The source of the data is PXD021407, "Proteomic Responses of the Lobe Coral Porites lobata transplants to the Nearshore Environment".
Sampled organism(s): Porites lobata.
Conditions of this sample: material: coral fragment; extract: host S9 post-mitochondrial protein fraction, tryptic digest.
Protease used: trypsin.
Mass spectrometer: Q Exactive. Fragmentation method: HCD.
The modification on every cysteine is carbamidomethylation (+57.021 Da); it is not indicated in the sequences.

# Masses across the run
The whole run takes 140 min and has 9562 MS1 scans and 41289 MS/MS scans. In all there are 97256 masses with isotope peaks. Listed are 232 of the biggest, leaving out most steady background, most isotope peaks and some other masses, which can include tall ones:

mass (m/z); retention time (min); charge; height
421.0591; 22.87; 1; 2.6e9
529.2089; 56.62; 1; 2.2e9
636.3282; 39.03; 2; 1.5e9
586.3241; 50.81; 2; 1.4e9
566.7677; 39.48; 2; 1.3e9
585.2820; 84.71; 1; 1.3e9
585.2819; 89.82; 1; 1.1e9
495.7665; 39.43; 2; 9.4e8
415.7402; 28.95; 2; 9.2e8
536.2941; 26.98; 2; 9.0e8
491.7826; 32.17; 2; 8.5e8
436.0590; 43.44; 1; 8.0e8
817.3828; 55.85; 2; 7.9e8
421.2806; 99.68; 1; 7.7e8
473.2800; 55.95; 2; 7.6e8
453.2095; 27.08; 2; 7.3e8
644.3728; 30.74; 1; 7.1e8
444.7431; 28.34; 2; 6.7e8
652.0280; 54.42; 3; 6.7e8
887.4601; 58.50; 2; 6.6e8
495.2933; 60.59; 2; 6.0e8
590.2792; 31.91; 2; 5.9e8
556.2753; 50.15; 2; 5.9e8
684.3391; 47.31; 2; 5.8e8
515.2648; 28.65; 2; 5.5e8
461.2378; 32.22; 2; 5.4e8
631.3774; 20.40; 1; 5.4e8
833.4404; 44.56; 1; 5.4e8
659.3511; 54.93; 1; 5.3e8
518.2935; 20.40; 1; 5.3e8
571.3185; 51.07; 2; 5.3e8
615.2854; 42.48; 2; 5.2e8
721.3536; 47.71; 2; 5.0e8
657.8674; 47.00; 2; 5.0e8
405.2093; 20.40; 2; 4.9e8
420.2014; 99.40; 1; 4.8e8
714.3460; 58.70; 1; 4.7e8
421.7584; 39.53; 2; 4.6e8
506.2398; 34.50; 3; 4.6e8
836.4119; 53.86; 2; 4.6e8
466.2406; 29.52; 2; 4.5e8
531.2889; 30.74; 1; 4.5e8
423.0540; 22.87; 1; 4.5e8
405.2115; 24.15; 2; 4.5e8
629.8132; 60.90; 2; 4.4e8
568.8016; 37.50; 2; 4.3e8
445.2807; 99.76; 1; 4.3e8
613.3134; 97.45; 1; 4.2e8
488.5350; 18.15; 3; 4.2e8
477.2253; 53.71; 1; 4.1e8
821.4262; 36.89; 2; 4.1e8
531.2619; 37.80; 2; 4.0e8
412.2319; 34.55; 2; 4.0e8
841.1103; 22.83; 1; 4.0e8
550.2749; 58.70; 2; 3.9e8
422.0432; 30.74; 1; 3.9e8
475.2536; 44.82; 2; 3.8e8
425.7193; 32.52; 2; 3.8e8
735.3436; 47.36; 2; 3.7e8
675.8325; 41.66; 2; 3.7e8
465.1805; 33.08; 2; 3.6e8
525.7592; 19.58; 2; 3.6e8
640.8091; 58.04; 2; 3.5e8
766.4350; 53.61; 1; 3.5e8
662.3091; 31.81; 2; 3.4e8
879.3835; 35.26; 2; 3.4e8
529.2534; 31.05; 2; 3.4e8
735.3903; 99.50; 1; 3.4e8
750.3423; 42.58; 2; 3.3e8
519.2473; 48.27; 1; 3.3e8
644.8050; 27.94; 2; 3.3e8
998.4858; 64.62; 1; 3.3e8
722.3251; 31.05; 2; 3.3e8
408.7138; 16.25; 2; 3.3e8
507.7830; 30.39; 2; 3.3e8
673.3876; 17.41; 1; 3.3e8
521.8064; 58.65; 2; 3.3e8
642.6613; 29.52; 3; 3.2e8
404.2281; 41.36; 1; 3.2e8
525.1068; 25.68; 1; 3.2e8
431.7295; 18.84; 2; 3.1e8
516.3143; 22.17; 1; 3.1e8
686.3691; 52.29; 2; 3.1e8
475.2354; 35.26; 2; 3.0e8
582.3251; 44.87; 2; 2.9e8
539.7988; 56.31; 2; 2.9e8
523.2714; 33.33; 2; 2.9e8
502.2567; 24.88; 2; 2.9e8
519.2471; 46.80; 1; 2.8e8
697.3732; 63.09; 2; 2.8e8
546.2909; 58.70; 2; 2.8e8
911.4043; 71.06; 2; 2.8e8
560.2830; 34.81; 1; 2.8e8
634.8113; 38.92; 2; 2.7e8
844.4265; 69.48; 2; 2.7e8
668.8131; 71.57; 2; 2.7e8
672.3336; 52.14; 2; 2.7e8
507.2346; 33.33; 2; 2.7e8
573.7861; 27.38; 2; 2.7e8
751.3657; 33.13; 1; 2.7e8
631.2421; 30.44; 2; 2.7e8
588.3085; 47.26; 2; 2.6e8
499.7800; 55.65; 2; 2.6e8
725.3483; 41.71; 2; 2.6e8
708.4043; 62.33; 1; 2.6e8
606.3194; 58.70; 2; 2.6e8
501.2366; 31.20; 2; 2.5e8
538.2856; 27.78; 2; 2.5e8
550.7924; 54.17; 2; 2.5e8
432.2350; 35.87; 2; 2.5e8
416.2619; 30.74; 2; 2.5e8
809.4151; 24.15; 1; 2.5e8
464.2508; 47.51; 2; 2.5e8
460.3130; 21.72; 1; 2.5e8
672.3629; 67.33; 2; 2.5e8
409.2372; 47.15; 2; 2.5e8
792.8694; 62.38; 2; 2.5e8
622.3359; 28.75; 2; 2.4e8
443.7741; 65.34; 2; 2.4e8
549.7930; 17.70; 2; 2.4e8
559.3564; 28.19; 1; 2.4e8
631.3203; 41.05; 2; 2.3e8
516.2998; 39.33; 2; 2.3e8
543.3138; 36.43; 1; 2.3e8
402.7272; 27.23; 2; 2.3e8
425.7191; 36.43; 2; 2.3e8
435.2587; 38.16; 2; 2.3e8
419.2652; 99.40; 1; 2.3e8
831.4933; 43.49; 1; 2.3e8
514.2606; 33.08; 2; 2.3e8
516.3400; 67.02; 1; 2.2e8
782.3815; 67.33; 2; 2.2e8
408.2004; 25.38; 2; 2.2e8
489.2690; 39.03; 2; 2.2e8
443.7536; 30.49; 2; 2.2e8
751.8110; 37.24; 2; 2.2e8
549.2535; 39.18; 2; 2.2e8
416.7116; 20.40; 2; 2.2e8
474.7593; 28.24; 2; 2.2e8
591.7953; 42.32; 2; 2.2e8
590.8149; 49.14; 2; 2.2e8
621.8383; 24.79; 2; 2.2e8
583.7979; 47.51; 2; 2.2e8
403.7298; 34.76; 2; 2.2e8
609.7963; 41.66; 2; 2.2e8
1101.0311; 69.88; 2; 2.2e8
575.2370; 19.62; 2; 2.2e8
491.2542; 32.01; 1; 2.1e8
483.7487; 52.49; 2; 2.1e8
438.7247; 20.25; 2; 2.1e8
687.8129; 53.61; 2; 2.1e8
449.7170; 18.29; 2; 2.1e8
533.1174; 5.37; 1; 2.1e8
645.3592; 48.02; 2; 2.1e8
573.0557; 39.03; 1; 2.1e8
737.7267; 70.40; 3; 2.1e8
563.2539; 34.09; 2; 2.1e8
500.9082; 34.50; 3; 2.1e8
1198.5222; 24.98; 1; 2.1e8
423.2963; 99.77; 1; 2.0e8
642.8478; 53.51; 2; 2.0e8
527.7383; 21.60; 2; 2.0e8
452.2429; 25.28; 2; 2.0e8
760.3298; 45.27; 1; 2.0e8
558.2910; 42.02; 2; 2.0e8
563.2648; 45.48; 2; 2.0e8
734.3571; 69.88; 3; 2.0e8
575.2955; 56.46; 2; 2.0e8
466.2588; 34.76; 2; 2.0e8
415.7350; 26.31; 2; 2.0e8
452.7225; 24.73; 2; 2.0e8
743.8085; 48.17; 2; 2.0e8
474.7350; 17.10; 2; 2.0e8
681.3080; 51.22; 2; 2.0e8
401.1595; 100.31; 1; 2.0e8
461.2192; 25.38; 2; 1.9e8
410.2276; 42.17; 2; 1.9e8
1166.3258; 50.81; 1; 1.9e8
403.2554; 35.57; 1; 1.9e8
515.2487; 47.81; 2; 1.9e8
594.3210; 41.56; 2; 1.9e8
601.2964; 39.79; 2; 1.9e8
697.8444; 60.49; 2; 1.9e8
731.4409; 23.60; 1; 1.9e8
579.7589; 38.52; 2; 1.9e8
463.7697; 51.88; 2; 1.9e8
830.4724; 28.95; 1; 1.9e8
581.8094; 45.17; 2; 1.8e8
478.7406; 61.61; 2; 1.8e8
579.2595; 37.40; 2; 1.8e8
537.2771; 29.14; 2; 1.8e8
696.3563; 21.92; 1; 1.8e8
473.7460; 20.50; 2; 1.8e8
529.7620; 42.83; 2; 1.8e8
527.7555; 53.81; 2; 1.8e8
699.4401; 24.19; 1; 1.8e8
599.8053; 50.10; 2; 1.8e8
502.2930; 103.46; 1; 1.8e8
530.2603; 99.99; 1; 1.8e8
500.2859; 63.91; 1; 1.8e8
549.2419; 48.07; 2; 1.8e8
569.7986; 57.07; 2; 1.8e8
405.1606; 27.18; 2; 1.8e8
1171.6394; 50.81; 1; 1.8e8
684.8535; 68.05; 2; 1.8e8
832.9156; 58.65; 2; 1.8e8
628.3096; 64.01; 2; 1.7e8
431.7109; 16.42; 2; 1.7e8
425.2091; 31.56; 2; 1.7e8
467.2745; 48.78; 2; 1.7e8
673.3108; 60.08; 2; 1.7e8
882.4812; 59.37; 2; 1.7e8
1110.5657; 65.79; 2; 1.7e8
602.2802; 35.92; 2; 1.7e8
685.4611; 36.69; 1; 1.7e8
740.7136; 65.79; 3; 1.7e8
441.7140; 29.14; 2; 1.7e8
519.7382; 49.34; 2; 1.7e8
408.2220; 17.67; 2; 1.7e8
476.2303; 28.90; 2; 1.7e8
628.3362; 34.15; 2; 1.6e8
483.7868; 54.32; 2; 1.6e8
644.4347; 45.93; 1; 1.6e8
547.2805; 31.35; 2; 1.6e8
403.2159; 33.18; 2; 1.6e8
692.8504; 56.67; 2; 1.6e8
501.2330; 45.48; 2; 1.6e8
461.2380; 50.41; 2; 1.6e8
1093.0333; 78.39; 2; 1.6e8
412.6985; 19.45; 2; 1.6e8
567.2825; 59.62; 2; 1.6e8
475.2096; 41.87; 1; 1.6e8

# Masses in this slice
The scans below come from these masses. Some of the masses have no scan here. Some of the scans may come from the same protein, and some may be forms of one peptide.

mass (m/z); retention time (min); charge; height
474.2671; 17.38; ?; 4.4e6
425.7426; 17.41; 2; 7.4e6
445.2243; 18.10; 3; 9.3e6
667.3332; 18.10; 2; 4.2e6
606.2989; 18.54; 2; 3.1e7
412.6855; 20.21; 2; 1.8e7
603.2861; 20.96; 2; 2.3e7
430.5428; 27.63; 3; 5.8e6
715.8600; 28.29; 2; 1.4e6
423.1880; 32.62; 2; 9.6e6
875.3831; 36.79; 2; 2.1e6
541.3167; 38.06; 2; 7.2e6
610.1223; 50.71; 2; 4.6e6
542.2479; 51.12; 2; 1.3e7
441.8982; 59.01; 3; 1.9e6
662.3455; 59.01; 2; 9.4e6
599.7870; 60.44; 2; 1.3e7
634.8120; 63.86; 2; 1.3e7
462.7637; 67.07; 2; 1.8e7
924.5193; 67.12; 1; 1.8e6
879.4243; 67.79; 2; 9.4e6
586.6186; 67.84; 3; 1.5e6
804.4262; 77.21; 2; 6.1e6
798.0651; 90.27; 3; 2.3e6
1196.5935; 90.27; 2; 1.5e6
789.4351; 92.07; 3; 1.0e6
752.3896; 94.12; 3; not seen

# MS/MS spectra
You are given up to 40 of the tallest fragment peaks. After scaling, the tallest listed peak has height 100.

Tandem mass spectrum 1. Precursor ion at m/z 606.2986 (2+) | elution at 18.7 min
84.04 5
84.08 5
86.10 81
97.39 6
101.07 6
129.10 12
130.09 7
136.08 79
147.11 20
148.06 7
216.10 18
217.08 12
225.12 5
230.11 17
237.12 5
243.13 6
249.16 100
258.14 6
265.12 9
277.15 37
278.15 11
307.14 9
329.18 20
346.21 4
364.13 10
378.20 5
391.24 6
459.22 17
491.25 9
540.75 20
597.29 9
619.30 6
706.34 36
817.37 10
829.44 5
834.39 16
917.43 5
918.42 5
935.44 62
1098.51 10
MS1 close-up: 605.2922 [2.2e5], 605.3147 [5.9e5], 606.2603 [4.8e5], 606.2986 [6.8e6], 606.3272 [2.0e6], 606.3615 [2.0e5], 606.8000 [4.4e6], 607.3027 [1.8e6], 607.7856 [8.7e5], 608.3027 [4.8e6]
First choice: IYTQSQNTEK
ID confidence: confident
Alternatives: none
Assignments: a2 (249.16); L/I immonium (86.10); Y immonium (136.08); y8 (935.44); b2 (277.15); y6 (706.34); y1 (147.11); y9-H2O++ (540.75); QS internal (216.10); y8-H2O++ (459.22); TQ internal (230.11); y7 (834.39); y1-H2O (129.10); y9 (1098.51); y4 (491.25); YT internal (265.12); p-H2O++ (597.29); y1-NH3 (130.09); y5 (619.30); Q immonium (101.07); y2-H2O (258.14); YT-CO internal (237.12); b3 (378.20); y8-H2O (917.43); K-NH3 immonium (84.08); E-H2O immonium (84.04)

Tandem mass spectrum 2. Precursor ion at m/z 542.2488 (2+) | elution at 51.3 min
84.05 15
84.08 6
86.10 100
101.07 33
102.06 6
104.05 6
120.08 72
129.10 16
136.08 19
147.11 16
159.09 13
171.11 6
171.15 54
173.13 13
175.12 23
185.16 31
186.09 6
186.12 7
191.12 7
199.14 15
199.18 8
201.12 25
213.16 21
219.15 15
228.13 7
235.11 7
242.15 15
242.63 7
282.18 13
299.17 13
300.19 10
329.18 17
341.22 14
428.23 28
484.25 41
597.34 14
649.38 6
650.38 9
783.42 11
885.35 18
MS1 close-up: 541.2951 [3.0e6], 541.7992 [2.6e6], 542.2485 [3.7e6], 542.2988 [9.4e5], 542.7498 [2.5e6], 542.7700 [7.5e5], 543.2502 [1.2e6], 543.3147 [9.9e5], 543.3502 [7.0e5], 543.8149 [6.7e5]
First choice: VVDMETMMK
ID confidence: fairly confident
Alternatives: none
Assignments: a2 (171.15); y7 (885.35); y1-H2O (129.10); y1 (147.11); b2 (199.14); E-H2O immonium (84.05); K-NH3 immonium (84.08); E immonium (102.06); M immonium (104.05)

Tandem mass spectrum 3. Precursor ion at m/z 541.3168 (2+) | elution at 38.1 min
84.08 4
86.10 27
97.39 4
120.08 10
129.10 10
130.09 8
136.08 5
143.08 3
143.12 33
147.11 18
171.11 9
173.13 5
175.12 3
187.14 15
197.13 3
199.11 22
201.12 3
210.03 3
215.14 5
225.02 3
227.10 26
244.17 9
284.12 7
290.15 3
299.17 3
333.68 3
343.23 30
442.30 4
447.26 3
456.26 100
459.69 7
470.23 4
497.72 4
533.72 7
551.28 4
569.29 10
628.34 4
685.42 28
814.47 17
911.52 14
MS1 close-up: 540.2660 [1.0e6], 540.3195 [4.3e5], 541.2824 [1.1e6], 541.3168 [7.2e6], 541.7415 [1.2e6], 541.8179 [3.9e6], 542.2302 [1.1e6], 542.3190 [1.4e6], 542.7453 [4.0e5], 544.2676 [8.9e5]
First choice: AVPEGSVVPVK
ID confidence: confident
Alternatives: none
Assignments: y9++ (456.26); a2 (143.12); y3 (343.23); y7 (685.42); PE internal (227.10); PE-CO internal (199.11); y1 (147.11); y8 (814.47); y9 (911.52); PEGSVV internal (569.29); y1-H2O (129.10); b2 (171.11); y1-NH3 (130.09); PEG internal (284.12); PEGSV internal (470.23); y4 (442.30); K-NH3 immonium (84.08); y9-H2O++ (447.26); VP internal (197.13)

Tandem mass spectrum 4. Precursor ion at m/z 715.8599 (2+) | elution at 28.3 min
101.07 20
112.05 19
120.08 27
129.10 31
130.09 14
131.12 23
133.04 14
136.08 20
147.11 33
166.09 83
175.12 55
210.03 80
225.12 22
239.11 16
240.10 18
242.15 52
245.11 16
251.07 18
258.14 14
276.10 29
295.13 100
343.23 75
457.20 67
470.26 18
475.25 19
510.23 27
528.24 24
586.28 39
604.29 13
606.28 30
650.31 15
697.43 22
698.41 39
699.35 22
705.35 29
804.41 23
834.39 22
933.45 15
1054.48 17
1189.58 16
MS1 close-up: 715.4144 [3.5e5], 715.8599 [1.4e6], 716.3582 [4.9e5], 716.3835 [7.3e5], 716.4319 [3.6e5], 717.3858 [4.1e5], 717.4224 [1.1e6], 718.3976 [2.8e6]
First choice: LQQQESLEAEQK
ID confidence: fairly confident
Alternatives: none
Assignments: b2 (242.15); y5-H2O (586.28); y1 (147.11); y1-H2O (129.10); y7 (804.41); b2-NH3 (225.12); Q immonium (101.07); y4 (475.25); y10 (1189.58); y8 (933.45); y11-H2O++ (650.31); y2-NH3 (258.14); y1-NH3 (130.09); y5 (604.29)

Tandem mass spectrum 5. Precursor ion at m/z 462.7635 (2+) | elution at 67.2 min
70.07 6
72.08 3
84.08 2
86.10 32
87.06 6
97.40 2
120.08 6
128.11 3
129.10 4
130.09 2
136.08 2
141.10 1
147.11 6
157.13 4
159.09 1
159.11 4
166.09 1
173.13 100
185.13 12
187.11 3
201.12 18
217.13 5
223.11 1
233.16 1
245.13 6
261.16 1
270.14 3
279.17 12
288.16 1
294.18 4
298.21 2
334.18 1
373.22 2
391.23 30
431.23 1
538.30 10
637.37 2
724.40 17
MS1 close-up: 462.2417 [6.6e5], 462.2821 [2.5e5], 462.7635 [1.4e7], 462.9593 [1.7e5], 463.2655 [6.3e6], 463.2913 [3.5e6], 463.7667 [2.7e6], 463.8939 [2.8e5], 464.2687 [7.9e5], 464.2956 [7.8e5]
First choice: SLSVFPFK
ID confidence: confident
Alternatives: none
Assignments: a2 (173.13); L/I immonium (86.10); y3 (391.23); b2 (201.12); y6 (724.40); y4 (538.30); F immonium (120.08); FP internal (245.13); y1 (147.11); P immonium (70.07); FP-CO internal (217.13); SV-CO internal (159.11); y2 (294.18); y1-H2O (129.10); b3-H2O (270.14); SV internal (187.11); V immonium (72.08); y1-NH3 (130.09); K-NH3 immonium (84.08); y5 (637.37); y3-H2O (373.22); b3 (288.16); SVFP internal (431.23); SVF internal (334.18)

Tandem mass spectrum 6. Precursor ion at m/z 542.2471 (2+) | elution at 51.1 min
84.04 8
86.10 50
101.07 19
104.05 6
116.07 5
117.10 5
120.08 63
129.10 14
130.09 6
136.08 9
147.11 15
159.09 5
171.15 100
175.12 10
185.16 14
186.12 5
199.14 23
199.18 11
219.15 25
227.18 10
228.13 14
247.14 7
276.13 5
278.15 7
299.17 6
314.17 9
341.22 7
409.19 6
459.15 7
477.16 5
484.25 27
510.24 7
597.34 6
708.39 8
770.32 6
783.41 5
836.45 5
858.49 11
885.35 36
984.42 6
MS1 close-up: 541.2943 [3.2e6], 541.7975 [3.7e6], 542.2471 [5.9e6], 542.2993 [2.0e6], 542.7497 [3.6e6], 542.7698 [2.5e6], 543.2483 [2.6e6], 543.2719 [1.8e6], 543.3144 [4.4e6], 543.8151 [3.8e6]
The same precursor as scan 2 and at about the same time. Shared peaks include scan 2's b2, y1 and y7.
First choice: VVDMETMMK
ID confidence: confident
Alternatives: none
Assignments: a2 (171.15); y7 (885.35); b2 (199.14); y1 (147.11); y1-H2O (129.10); b3 (314.17); E-H2O immonium (84.04); y4 (510.24); y2 (278.15); y1-NH3 (130.09); y3 (409.19); y6 (770.32); y8 (984.42); M immonium (104.05); DMET internal (477.16)
Probably co-isolated: IGQWLPPDR [z=2] - y1 (175.12); b3 (299.17); y4 (484.25); y5 (597.34); y6 (783.41)

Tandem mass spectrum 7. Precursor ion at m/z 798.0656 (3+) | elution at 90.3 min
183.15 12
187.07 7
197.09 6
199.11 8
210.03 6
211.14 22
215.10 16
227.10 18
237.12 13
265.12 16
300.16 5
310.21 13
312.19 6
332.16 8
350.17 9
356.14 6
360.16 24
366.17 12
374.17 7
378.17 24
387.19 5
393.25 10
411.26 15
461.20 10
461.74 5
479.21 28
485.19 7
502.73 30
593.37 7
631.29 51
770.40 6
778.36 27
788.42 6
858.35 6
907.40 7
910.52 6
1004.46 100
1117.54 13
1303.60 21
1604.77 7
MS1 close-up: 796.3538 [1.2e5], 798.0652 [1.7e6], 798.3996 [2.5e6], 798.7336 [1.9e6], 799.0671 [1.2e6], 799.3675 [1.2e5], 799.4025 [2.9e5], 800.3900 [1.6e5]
First choice: [+42.0106]-ATYTPLVTSLGELPEFPEEEK
ID confidence: confident
Alternatives: none
Assignments: y8 (1004.46); y5 (631.29); y8++ (502.73); b4 (479.21); y6 (778.36); b3-H2O (360.16); b3 (378.17); PL internal (211.14); y11 (1303.60); PE internal (227.10); TY internal (265.12); b2 (215.10); TPLV internal (411.26); PLV internal (310.21); y9 (1117.54); TY-CO internal (237.12); TYT internal (366.17); PL-CO internal (183.15); b4-H2O (461.20); a3 (350.17); TP internal (199.11); PEF internal (374.17); GE internal (187.07); y7 (907.40); y14 (1604.77); PEEE internal (485.19); b7-H2O (770.40); b7 (788.42); TPL internal (312.19); b2-H2O (197.09); PEE internal (356.14); LGE internal (300.16); y3-H2O (387.19)

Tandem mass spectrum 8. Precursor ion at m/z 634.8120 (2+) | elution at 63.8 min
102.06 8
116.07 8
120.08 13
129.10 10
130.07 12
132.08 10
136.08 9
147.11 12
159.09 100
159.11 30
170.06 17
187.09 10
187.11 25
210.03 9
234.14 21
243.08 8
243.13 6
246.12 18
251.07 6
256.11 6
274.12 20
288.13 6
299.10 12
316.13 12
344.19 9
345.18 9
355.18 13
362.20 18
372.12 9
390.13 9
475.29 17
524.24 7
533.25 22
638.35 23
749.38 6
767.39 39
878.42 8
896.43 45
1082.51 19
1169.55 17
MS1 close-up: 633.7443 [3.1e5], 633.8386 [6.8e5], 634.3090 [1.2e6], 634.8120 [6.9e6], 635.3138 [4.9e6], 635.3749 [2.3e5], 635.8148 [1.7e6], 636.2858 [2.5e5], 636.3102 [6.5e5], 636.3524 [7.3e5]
First choice: VSWEEYLQSK
ID confidence: confident
Alternatives: none
Assignments: W immonium (159.09); y7 (896.43); y6 (767.39); a2 (159.11); b2 (187.11); y5 (638.35); y8-NH3++ (533.25); y2 (234.14); SW internal (274.12); y8 (1082.51); y3 (362.20); SW-CO internal (246.12); y9 (1169.55); y4 (475.29); b3-H2O (355.18); y1 (147.11); WE internal (316.13); y1-H2O (129.10); Y immonium (136.08); y3-NH3 (345.18); y3-H2O (344.19); y7-H2O (878.42); E immonium (102.06); WE-CO internal (288.13); y6-H2O (749.38); SW-H2O internal (256.11)

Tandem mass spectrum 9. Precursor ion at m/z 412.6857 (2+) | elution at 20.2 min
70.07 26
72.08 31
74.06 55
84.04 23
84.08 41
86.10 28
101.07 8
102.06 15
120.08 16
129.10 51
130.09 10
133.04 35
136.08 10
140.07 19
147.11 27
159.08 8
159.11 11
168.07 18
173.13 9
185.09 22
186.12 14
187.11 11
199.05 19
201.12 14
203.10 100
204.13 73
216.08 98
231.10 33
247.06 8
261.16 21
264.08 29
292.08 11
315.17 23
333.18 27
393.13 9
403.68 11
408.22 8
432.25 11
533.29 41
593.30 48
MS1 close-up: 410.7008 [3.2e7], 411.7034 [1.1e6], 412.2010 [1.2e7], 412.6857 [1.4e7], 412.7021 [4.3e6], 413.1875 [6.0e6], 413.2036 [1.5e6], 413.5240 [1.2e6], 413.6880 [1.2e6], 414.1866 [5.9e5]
First choice: CMTVEGK
ID confidence: confident
Alternatives: none
Assignments: y2 (204.13); T immonium (74.06); y1-H2O (129.10); y5 (533.29); K-NH3 immonium (84.08); a1 (133.04); V immonium (72.08); a2 (264.08); y3 (333.18); y1 (147.11); E-H2O immonium (84.04); y3-H2O (315.17); E immonium (102.06); y2-H2O (186.12); y4 (432.25); p-H2O++ (403.68); y2-NH3 (187.11); b2 (292.08); y1-NH3 (130.09); b3 (393.13)

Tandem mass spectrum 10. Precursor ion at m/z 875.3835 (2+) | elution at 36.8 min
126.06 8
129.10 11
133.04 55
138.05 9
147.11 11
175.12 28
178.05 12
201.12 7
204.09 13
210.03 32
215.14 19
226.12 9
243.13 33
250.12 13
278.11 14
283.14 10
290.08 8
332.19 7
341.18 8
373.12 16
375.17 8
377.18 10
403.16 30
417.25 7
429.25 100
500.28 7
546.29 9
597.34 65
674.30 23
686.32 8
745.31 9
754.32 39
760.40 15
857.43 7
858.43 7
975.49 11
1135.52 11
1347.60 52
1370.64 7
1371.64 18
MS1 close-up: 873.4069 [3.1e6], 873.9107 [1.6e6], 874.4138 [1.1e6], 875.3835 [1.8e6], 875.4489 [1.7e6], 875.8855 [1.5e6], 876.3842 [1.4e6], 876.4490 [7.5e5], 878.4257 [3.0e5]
First choice: LECPDCTNYPAPGQK
ID confidence: confident
Alternatives: none
Assignments: y4 (429.25); y6 (597.34); C(cam) immonium (133.04); y12 (1347.60); y13++ (754.32); b2 (243.13); b3 (403.16); y12++ (674.30); a2 (215.14); CPD internal (373.12); y7 (760.40); NY internal (278.11); NY-CO internal (250.12); y10 (1135.52); y1 (147.11); y9 (975.49); y1-H2O (129.10); PGQ internal (283.14); y13-H2O++ (745.31); APG internal (226.12); EC internal (290.08); a3 (375.17); y5 (500.28); y3 (332.19)

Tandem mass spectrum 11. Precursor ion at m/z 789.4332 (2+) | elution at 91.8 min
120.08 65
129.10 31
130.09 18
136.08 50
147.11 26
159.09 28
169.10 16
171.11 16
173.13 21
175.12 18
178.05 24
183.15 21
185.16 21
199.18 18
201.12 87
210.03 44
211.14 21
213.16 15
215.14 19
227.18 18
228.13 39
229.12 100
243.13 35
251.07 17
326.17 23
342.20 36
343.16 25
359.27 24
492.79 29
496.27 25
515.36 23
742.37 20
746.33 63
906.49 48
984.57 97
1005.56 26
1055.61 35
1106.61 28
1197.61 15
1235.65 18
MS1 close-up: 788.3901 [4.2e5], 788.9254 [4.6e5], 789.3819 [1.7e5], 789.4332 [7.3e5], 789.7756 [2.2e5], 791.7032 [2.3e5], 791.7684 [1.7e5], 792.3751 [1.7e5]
First choice: DLLETVFEDGVLVK selected as M+1
ID confidence: fairly confident
Alternatives: none
Assignments: b2 (229.12); a2 (201.12); F immonium (120.08); y8 (906.49); b3 (342.20); y1-H2O (129.10); y10 (1106.61); y1 (147.11); y9 (1005.56); y3 (359.27); y5 (515.36); y11 (1235.65); y1-NH3 (130.09)

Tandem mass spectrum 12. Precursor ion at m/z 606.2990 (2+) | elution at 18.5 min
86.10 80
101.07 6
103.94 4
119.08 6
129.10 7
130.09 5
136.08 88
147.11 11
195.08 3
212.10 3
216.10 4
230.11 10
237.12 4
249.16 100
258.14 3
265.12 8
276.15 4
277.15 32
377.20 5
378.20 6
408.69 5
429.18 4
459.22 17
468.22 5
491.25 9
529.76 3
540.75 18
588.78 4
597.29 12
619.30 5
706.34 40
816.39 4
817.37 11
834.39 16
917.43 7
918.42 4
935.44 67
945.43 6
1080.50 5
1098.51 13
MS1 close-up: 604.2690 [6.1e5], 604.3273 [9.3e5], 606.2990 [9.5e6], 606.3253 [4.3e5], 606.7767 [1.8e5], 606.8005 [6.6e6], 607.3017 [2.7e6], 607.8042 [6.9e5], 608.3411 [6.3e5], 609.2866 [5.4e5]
Same precursor as scan 1 and at about the same time. Shared peaks include scan 1's b3, y1, y4, y5, y6, y7, y8 and y9.
First choice: IYTQSQNTEK
ID confidence: confident
Alternatives: none
Assignments: a2 (249.16); Y immonium (136.08); L/I immonium (86.10); y8 (935.44); y6 (706.34); b2 (277.15); y9-H2O++ (540.75); y8-H2O++ (459.22); y7 (834.39); y9 (1098.51); p-H2O++ (597.29); y1 (147.11); TQ internal (230.11); y4 (491.25); YT internal (265.12); y1-H2O (129.10); y8-H2O (917.43); Q immonium (101.07); b3 (378.20); y5 (619.30); y3 (377.20); y1-NH3 (130.09); y7-H2O++ (408.69); y9-H2O (1080.50); y8++ (468.22); y2 (276.15); YT-CO internal (237.12); y7-H2O (816.39); QS internal (216.10); y2-H2O (258.14); TQ-H2O internal (212.10)

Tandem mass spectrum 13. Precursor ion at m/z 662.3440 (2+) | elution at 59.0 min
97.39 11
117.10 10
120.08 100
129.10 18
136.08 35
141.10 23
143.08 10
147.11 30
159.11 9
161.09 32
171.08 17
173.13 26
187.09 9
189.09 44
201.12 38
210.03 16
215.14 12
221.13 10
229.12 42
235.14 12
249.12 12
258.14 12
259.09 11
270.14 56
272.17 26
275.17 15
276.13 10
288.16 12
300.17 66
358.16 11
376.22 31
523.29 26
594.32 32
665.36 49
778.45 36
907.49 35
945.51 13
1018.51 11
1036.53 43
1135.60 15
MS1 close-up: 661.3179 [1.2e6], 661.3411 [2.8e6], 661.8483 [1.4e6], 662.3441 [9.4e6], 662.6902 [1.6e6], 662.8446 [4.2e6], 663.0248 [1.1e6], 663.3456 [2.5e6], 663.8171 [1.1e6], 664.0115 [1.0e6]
First choice: TSVEELAAFTQK
ID confidence: confident
Alternatives: none
Assignments: F immonium (120.08); b3-H2O (270.14); y6 (665.36); b2 (189.09); y9 (1036.53); VE internal (229.12); VE-CO internal (201.12); y7 (778.45); y8 (907.49); a2 (161.09); y5 (594.32); y3 (376.22); y1 (147.11); y4 (523.29); y1-H2O (129.10); b2-H2O (171.08); y2 (275.17); y10 (1135.60); FT internal (249.12); b3 (288.16); y2-NH3 (258.14); VEE internal (358.16); y9-H2O (1018.51); EE internal (259.09); FT-CO internal (221.13); AA internal (143.08)

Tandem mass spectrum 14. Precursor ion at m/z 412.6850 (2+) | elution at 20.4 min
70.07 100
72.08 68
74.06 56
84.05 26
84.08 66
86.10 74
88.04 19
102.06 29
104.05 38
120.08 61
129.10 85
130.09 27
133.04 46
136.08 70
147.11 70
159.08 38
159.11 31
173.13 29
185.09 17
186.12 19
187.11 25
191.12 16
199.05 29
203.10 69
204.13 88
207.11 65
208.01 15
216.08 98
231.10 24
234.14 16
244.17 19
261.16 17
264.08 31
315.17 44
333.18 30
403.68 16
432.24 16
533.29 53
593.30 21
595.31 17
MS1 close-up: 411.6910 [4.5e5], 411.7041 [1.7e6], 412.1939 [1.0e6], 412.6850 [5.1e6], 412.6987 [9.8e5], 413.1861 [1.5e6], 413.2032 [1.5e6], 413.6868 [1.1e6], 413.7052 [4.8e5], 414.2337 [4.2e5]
Same precursor as scan 9 and at about the same time. The peaks in common include scan 9's y1, y2, y3, y4 and y5.
First choice: CMTVEGK
ID confidence: confident
Alternatives: none
Assignments: y2 (204.13); y1-H2O (129.10); y1 (147.11); V immonium (72.08); K-NH3 immonium (84.08); T immonium (74.06); y5 (533.29); a1 (133.04); y3-H2O (315.17); M immonium (104.05); a2 (264.08); y3 (333.18); E immonium (102.06); y1-NH3 (130.09); E-H2O immonium (84.05); y2-NH3 (187.11); y2-H2O (186.12); p-H2O++ (403.68); y4 (432.24)

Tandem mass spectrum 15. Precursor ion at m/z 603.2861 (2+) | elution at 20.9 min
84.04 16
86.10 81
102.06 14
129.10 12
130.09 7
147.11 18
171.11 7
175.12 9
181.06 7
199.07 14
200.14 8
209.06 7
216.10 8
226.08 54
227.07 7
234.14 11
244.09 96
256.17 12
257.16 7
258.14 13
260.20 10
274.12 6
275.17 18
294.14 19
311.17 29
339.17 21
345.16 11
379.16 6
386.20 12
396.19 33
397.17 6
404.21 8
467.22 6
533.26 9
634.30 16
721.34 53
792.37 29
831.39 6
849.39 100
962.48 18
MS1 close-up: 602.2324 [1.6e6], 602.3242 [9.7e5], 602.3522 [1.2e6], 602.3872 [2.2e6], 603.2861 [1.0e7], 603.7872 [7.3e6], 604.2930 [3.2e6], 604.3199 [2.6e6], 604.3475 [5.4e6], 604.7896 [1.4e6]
First choice: ENIGASTEEQK
ID confidence: confident
Alternatives: none
Assignments: y8 (849.39); b2 (244.09); L/I immonium (86.10); b2-H2O (226.08); y6 (721.34); b4-H2O (396.19); y7 (792.37); b3-H2O (339.17); y9 (962.48); y2 (275.17); y1 (147.11); E-H2O immonium (84.04); y5 (634.30); a1 (102.06); y2-NH3 (258.14); y1-H2O (129.10); y3-H2O (386.20); y4 (533.26); a2 (216.10); y3 (404.21); y1-NH3 (130.09); b2-NH3 (227.07); y2-H2O (257.16); IG internal (171.11); y8-H2O (831.39); b4-NH3 (397.17); b5-H2O (467.22)

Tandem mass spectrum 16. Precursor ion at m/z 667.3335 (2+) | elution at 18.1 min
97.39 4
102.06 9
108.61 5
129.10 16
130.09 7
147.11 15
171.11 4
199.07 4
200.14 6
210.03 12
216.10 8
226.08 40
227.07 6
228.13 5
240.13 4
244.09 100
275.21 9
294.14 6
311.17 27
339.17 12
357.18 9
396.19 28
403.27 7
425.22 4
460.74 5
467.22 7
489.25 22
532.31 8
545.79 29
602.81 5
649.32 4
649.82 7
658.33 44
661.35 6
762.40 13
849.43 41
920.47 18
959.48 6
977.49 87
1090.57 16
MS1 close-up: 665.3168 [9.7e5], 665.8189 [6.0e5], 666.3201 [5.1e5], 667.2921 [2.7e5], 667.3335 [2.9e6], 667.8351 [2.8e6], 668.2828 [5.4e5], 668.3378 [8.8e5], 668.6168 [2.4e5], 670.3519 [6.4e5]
Relative to scan 15, the neutral mass is about 128.09 Da heavier. Recurring here: scan 15's b2 and y1. Moved by the same mass: that scan's y2 to 403.27 (y3 here), y3 to 532.31 (y4 here), y4 to 661.35 (y5 here), y5 to 762.40 (y6 here), y6 to 849.43 (y7 here).
First choice: ENIGASTEEQKK
ID confidence: confident
Alternatives: none
Assignments: b2 (244.09); y9 (977.49); p-H2O++ (658.33); y7 (849.43); b2-H2O (226.08); y10++ (545.79); b4-H2O (396.19); y9++ (489.25); y8 (920.47); y1-H2O (129.10); y10 (1090.57); y1 (147.11); y6 (762.40); b3-H2O (339.17); a1 (102.06); b3 (357.18); y2 (275.21); a2 (216.10); y4 (532.31); y3 (403.27); y1-NH3 (130.09); b5-H2O (467.22); y9-H2O (959.48); NI-CO internal (200.14); y5 (661.35); b2-NH3 (227.07); y11++ (602.81); y8++ (460.74); NI internal (228.13); IG internal (171.11); y7++ (425.22)

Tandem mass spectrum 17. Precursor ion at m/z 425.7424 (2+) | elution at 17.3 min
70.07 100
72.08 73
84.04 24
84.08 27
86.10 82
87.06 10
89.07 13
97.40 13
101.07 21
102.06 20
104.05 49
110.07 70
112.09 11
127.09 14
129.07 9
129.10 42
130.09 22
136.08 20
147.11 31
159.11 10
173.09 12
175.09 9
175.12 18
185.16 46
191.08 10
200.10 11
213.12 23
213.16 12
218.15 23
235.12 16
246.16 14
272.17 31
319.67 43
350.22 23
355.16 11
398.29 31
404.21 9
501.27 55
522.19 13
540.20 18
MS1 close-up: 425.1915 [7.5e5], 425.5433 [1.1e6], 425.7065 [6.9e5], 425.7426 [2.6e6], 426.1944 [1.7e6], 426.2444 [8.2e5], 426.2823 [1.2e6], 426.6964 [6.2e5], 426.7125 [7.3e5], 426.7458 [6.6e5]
First choice: LVHPGEAK
ID confidence: leaning
Alternatives: none
Assignments: P immonium (70.07); L/I immonium (86.10); V immonium (72.08); H immonium (110.07); y5 (501.27); a2 (185.16); y6++ (319.67); y1-H2O (129.10); y1 (147.11); K-NH3 immonium (84.08); E-H2O immonium (84.04); y2 (218.15); b3 (350.22); y1-NH3 (130.09); E immonium (102.06); HP internal (235.12); b2 (213.16); PGEA internal (355.16); y4 (404.21)

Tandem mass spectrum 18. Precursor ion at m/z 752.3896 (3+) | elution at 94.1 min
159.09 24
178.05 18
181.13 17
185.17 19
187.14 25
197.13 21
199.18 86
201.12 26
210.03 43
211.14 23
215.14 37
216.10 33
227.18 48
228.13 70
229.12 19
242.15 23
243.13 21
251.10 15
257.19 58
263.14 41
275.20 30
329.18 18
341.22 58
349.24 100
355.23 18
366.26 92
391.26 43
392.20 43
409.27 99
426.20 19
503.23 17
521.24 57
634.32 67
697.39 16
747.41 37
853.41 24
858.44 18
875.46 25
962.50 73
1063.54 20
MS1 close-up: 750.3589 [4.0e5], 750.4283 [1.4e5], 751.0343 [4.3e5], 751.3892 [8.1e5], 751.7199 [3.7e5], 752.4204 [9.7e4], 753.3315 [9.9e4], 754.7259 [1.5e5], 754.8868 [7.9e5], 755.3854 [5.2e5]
First choice: IIQGDGISYETLSEILENMK selected as M+2
ID confidence: fairly confident
Alternatives: none
Assignments: a2 (199.18); y5 (634.32); y4 (521.24); b2 (227.18); y3 (392.20); y6 (747.41); y7-H2O (858.44); b3 (355.23); y4-H2O (503.23); b7 (697.39)

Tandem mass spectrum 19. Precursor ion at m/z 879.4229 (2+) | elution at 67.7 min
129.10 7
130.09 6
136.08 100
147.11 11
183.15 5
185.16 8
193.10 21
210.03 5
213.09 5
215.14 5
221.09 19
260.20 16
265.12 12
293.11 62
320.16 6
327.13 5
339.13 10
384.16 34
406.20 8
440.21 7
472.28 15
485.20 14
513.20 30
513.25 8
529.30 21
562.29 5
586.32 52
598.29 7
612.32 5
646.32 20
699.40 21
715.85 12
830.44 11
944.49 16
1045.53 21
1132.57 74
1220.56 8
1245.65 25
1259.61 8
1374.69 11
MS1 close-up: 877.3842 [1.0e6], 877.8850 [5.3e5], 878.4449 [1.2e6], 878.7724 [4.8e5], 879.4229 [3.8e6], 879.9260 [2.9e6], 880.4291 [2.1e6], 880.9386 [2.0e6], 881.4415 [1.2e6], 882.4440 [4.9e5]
First choice: GYYEISTNMLGGPDLK
ID confidence: confident
Alternatives: none
Assignments: Y immonium (136.08); y11 (1132.57); YE internal (293.11); y6 (586.32); b3 (384.16); b4 (513.20); y12 (1245.65); y10 (1045.53); a2 (193.10); y5 (529.30); y7 (699.40); b2 (221.09); y2 (260.20); y9 (944.49); y4 (472.28); a4 (485.20); YE-CO internal (265.12); y13 (1374.69); y8 (830.44); y1 (147.11); YEI internal (406.20); y1-H2O (129.10); y1-NH3 (130.09); YY internal (327.13); PD internal (213.09)

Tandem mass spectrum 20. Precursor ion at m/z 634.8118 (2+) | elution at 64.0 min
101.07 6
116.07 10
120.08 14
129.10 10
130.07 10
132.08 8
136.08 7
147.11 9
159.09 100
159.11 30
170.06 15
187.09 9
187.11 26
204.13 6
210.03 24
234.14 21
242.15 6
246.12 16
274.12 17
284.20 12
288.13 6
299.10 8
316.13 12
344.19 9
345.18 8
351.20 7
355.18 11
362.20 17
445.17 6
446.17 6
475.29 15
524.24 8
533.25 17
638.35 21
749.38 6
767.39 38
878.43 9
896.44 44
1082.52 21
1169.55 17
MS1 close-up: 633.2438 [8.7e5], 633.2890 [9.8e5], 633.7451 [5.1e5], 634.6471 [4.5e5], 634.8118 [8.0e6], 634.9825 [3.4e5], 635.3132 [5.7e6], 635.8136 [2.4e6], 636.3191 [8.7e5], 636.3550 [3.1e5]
Same precursor as scan 8 and at about the same time. Shared peaks include that scan's y2, y3, y4, y5, y6, y7, y8 and y9.
First choice: VSWEEYLQSK
ID confidence: confident
Alternatives: none
Assignments: W immonium (159.09); y7 (896.44); y6 (767.39); a2 (159.11); b2 (187.11); y2 (234.14); y5 (638.35); y8 (1082.52); y8-NH3++ (533.25); y3 (362.20); SW internal (274.12); y9 (1169.55); SW-CO internal (246.12); y4 (475.29); WE internal (316.13); b3-H2O (355.18); y1-H2O (129.10); y7-H2O (878.43); y3-H2O (344.19); y1 (147.11); y3-NH3 (345.18); Y immonium (136.08); WE-CO internal (288.13); WEE internal (445.17); LQ internal (242.15); y6-H2O (749.38); Q immonium (101.07)

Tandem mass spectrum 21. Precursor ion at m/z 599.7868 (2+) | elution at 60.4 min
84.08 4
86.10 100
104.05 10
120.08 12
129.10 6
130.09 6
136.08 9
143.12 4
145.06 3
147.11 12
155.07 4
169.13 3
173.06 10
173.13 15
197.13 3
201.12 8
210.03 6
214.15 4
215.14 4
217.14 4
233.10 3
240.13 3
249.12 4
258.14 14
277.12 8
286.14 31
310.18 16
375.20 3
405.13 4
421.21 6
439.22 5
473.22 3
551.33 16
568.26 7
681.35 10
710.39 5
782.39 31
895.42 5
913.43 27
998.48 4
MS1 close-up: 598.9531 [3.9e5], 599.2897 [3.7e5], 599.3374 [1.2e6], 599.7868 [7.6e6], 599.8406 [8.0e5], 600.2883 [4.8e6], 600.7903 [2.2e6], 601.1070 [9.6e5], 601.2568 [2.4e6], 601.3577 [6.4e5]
First choice: DGLMTLEEYK
ID confidence: confident
Alternatives: none
Assignments: L/I immonium (86.10); b3 (286.14); y6 (782.39); y7 (913.43); y2 (310.18); a3 (258.14); y1 (147.11); M immonium (104.05); b2 (173.06); y5 (681.35); Y immonium (136.08); y4 (568.26); y3-H2O (421.21); y1-H2O (129.10); y1-NH3 (130.09); y3 (439.22); y7-H2O (895.42); K-NH3 immonium (84.08); TL internal (215.14); TLEE internal (473.22); TL-H2O internal (197.13); MT internal (233.10); a2 (145.06)

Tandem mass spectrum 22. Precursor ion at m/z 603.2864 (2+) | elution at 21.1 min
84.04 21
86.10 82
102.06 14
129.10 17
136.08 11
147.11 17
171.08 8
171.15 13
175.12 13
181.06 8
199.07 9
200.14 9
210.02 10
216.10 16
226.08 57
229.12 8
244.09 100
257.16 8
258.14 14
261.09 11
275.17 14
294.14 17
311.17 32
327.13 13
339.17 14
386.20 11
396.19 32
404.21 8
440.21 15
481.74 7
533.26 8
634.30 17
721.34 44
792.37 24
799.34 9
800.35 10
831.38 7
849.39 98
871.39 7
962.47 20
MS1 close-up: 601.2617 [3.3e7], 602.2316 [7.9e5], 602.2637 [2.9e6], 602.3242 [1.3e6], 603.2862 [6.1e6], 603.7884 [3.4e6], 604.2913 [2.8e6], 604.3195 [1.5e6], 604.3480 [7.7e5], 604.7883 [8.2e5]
Same precursor as scan 15 and at about the same time. The peaks in common include scan 15's y2, y3, y4, y5, y6, y7, y8 and y9.
First choice: ENIGASTEEQK
ID confidence: confident
Alternatives: none
Assignments: b2 (244.09); y8 (849.39); L/I immonium (86.10); b2-H2O (226.08); y6 (721.34); b4-H2O (396.19); y7 (792.37); E-H2O immonium (84.04); y9 (962.47); y1-H2O (129.10); y1 (147.11); y5 (634.30); a2 (216.10); y2-NH3 (258.14); a1 (102.06); b3-H2O (339.17); y2 (275.17); y3-H2O (386.20); y3 (404.21); y4 (533.26); y2-H2O (257.16); y8-H2O (831.38); y9++ (481.74)

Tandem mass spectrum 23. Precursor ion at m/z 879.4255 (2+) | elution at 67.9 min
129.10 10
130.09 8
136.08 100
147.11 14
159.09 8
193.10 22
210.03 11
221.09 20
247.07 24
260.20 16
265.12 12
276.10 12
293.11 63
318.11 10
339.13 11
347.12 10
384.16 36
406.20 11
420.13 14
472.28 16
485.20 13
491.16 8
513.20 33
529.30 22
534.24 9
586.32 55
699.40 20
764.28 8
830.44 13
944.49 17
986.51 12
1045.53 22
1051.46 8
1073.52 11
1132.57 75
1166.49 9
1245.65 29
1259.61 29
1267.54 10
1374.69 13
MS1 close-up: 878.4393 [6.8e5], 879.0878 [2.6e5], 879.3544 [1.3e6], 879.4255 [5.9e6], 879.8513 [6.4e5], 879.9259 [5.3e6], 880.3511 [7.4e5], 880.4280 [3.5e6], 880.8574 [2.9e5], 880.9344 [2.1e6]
The same precursor as scan 19 and at about the same time. The peaks in common include scan 19's y6, y7, y8, y9, y10, y11, y12 and y13.
First choice: GYYEISTNMLGGPDLK
ID confidence: confident
Alternatives: none
Assignments: Y immonium (136.08); y11 (1132.57); YE internal (293.11); y6 (586.32); b3 (384.16); b4 (513.20); y12 (1245.65); a2 (193.10); y10 (1045.53); y5 (529.30); b2 (221.09); y7 (699.40); y9 (944.49); y2 (260.20); y4 (472.28); y1 (147.11); a4 (485.20); y13 (1374.69); y8 (830.44); YE-CO internal (265.12); YEI internal (406.20); y1-H2O (129.10); y1-NH3 (130.09)

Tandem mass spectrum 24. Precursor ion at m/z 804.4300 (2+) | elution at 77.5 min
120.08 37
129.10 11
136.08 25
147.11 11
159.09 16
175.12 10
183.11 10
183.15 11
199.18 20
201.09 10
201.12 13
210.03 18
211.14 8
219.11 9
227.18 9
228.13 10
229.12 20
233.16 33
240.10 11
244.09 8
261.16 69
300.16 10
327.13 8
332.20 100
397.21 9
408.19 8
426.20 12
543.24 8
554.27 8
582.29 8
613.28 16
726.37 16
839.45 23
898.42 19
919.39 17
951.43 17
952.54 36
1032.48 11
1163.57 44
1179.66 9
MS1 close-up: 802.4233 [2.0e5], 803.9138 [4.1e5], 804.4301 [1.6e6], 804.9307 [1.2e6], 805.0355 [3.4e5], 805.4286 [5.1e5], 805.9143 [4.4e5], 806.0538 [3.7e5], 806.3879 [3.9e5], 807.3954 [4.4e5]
First choice: LDAENILLITDSYK
ID confidence: confident
Alternatives: none
Assignments: y8 (952.54); Y immonium (136.08); y7 (839.45); b2 (229.12); y5 (613.28); y6 (726.37); a2 (201.12); y1 (147.11); y1-H2O (129.10); b3 (300.16); y10 (1179.66); y3 (397.21); b5 (543.24)

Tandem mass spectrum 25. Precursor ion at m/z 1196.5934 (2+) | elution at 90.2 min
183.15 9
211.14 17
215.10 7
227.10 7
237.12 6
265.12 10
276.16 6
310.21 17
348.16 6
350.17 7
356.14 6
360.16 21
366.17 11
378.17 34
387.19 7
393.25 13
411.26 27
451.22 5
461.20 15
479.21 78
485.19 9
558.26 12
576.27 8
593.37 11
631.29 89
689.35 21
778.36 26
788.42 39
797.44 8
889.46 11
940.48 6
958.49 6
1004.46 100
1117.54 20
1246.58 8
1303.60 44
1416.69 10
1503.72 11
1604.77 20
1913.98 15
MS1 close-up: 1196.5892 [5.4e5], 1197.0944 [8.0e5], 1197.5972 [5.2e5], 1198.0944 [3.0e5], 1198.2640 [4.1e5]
Same neutral mass as scan 7, at another charge and at about the same time. Shared peaks include that scan's b4, b7, y5, y6, y8, y9, y11 and y14.
First choice: [+42.0106]-ATYTPLVTSLGELPEFPEEEK
ID confidence: confident
Alternatives: none
Assignments: y8 (1004.46); y5 (631.29); b4 (479.21); y11 (1303.60); b7 (788.42); b3 (378.17); TPLV internal (411.26); y6 (778.36); b6 (689.35); b3-H2O (360.16); y9 (1117.54); y14 (1604.77); PLV internal (310.21); PL internal (211.14); b4-H2O (461.20); y17 (1913.98); b5-H2O (558.26); TYT internal (366.17); y13 (1503.72); b8 (889.46); TY internal (265.12); y12 (1416.69); PEEE internal (485.19); PL-CO internal (183.15); b5 (576.27); y10 (1246.58); a3 (350.17); b2 (215.10); PE internal (227.10); y3-H2O (387.19); TY-CO internal (237.12); y2 (276.16); TYT-H2O internal (348.16); b9-H2O (958.49); PEE internal (356.14); a4 (451.22)

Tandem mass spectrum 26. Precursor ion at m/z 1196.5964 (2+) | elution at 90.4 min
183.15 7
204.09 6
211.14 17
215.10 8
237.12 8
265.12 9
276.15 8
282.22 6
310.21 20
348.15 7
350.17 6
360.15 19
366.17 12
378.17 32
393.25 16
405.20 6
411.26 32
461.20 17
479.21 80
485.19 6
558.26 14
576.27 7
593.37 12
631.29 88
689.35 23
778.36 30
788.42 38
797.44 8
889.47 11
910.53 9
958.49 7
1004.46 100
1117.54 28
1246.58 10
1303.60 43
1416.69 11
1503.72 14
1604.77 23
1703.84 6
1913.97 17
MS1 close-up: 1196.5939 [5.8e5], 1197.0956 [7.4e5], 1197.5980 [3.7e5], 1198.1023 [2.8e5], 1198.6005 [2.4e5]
Same neutral mass as scan 7, in a different charge state and at about the same time. Recurring here: scan 7's b4, b7, y5, y6, y8, y9, y11 and y14.
First choice: [+42.0106]-ATYTPLVTSLGELPEFPEEEK
ID confidence: confident
Alternatives: none
Assignments: y8 (1004.46); y5 (631.29); b4 (479.21); y11 (1303.60); b7 (788.42); TPLV internal (411.26); b3 (378.17); y6 (778.36); y9 (1117.54); b6 (689.35); y14 (1604.77); PLV internal (310.21); b3-H2O (360.15); PL internal (211.14); b4-H2O (461.20); y17 (1913.97); y13 (1503.72); b5-H2O (558.26); TYT internal (366.17); b8 (889.47); y12 (1416.69); y10 (1246.58); TY internal (265.12); b2 (215.10); TY-CO internal (237.12); y2 (276.15); b5 (576.27); PL-CO internal (183.15); TYT-H2O internal (348.15); b9-H2O (958.49); a3 (350.17); PEEE internal (485.19); y15 (1703.84); y3 (405.20)

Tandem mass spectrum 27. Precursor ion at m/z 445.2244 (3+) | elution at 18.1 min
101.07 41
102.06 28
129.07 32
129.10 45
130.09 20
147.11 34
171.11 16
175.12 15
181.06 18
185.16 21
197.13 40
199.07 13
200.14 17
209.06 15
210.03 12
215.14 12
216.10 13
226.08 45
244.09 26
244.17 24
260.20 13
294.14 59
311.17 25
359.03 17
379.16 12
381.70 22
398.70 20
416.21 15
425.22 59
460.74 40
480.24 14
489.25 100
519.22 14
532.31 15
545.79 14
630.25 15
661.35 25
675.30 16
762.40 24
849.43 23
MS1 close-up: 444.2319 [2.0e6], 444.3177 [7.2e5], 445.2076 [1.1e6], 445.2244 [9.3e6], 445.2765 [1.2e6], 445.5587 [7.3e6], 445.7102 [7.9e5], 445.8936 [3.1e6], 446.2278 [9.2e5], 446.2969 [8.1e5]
The same neutral mass as scan 16, at another charge and at about the same time. Recurring here: scan 16's y4, y5, y6, y7, y7++, y8++, y9++ and y10++.
First choice: ENIGASTEEQKK
ID confidence: confident
Alternatives: none
Assignments: y9++ (489.25); y7++ (425.22); y1-H2O (129.10); b2-H2O (226.08); Q immonium (101.07); y8++ (460.74); y1 (147.11); GA internal (129.07); a1 (102.06); b2 (244.09); y5 (661.35); y6 (762.40); y7 (849.43); y6++ (381.70); y1-NH3 (130.09); IG internal (171.11); y7-H2O++ (416.21); y4 (532.31); y10++ (545.79); y9-H2O++ (480.24); a2 (216.10)

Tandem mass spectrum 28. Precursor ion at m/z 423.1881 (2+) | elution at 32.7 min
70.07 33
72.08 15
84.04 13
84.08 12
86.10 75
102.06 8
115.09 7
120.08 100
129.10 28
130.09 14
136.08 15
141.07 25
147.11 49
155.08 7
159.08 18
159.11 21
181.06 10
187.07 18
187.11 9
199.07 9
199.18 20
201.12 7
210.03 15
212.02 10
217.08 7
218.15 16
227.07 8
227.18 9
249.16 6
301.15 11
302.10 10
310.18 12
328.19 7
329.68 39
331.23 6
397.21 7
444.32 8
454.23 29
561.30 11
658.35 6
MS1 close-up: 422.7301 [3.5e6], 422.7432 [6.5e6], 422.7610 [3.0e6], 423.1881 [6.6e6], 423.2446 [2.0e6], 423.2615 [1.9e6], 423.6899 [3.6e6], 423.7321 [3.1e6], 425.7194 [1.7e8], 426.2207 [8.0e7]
First choice: EDFGSYK
ID confidence: fairly confident
Alternatives: none
Assignments: F immonium (120.08); y1 (147.11); y4 (454.23); y1-H2O (129.10); Y immonium (136.08); y1-NH3 (130.09); E-H2O immonium (84.04); K-NH3 immonium (84.08); y2 (310.18); y5++ (301.15); a1 (102.06); b2-H2O (227.07); y3 (397.21); a2 (217.08)

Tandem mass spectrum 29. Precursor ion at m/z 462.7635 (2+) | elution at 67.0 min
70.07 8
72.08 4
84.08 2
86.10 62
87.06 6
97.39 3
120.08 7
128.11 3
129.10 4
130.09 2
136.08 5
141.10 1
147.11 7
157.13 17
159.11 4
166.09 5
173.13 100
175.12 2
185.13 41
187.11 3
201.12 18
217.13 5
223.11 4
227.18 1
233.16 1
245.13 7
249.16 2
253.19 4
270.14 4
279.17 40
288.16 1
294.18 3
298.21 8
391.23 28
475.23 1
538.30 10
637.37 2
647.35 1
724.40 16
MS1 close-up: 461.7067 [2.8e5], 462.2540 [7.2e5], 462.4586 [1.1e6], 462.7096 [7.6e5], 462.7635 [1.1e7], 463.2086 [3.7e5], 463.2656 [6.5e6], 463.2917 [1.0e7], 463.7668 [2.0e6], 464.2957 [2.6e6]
The same precursor as scan 5 and at about the same time. The peaks in common include that scan's b2, b3, y1, y2, y3, y4, y5 and y6.
First choice: SLSVFPFK
ID confidence: confident
Alternatives: none
Assignments: a2 (173.13); L/I immonium (86.10); y3 (391.23); b2 (201.12); y6 (724.40); y4 (538.30); P immonium (70.07); F immonium (120.08); y1 (147.11); FP internal (245.13); FP-CO internal (217.13); V immonium (72.08); SV-CO internal (159.11); y1-H2O (129.10); b3-H2O (270.14); SV internal (187.11); y2 (294.18); K-NH3 immonium (84.08); y1-NH3 (130.09); y5 (637.37); b3 (288.16)

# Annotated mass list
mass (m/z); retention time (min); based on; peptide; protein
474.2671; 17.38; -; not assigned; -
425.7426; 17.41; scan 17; LVHPGEAK (uncertain); Uncharacterized protein (A0ABN8N8U1), if the peptide is right
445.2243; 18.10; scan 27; ENIGASTEEQKK; EF-hand domain-containing protein (A0ABN8N4I7)
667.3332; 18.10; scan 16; ENIGASTEEQKK; EF-hand domain-containing protein (A0ABN8N4I7)
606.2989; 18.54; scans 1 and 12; IYTQSQNTEK; Ig-like domain-containing protein (A0ABN8ND45)
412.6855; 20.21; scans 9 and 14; CMTVEGK; Sodefrin-like factor (A0ABN8QGL6)
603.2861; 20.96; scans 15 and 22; ENIGASTEEQK; EF-hand domain-containing protein (A0ABN8N4I7)
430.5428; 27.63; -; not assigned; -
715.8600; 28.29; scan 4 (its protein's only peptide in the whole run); LQQQESLEAEQK; Eukaryotic translation initiation factor 3 subunit A (A0ABN8MV41) (rests on one peptide)
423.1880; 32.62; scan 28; EDFGSYK; Ig-like domain-containing protein (A0ABN8ND45)
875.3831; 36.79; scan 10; LECPDCTNYPAPGQK; Sodefrin-like factor (A0ABN8QGL6)
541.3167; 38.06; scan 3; AVPEGSVVPVK; Nicotinamide phosphoribosyltransferase (A0ABN8NMP8)
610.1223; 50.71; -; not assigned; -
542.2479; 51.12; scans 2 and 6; VVDMETMMK; Phospholipase B-like (A0ABN8R3S3)
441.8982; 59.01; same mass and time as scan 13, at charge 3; TSVEELAAFTQK; EF-hand domain-containing protein (A0ABN8N4I7)
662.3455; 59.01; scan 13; TSVEELAAFTQK; EF-hand domain-containing protein (A0ABN8N4I7)
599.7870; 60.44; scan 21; DGLMTLEEYK; EF-hand domain-containing protein (A0ABN8N4I7)
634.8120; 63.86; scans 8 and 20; VSWEEYLQSK; EF-hand domain-containing protein (A0ABN8N4I7)
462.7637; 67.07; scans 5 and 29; SLSVFPFK; Ig-like domain-containing protein (A0ABN8ND45)
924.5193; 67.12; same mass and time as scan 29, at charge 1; SLSVFPFK; Ig-like domain-containing protein (A0ABN8ND45)
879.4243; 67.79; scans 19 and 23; GYYEISTNMLGGPDLK; Uncharacterized protein (A0ABN8N8U1)
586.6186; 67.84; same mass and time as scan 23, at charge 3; GYYEISTNMLGGPDLK; Uncharacterized protein (A0ABN8N8U1)
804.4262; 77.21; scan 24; LDAENILLITDSYK; Nicotinamide phosphoribosyltransferase (A0ABN8NMP8)
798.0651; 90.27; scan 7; [+42.0106]-ATYTPLVTSLGELPEFPEEEK; Uncharacterized protein (A0ABN8N8U1)
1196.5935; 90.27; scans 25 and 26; [+42.0106]-ATYTPLVTSLGELPEFPEEEK; Uncharacterized protein (A0ABN8N8U1)
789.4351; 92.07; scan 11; DLLETVFEDGVLVK selected as M+1; Nicotinamide phosphoribosyltransferase (A0ABN8NMP8)
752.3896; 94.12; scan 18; IIQGDGISYETLSEILENMK selected as M+2; Nicotinamide phosphoribosyltransferase (A0ABN8NMP8)

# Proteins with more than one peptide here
- Scans 1, 5, 12, 28 and 29: 3 peptides of Ig-like domain-containing protein (PLOB_00012485, A0ABN8ND45). These scans cover residues 205-211, 276-285 and 466-473 of its 482 residues.
- Scans 3, 11, 18 and 24: 4 peptides of Nicotinamide phosphoribosyltransferase (PLOB_00018908, A0ABN8NMP8). These scans cover residues 5-18, 107-117, 339-358 and 442-455 of its 481 residues.
- Scans 7, 19, 23, 25 and 26: 2 peptides of Uncharacterized protein (PLOB_00004676, A0ABN8N8U1). These scans cover residues 2-22 and 57-72 of its 132 residues. Scan 17 may belong here too.
- Scans 8, 13, 15, 16, 20, 21, 22 and 27: 5 peptides of EF-hand domain-containing protein (PLOB_00000803, A0ABN8N4I7). These scans cover residues 273-284, 309-330 and 378-387 of its 465 residues.
- Scans 9, 10 and 14: 2 peptides of Sodefrin-like factor (PLOB_00006210, A0ABN8QGL6). These scans cover residues 9-23 and 42-48 of its 90 residues.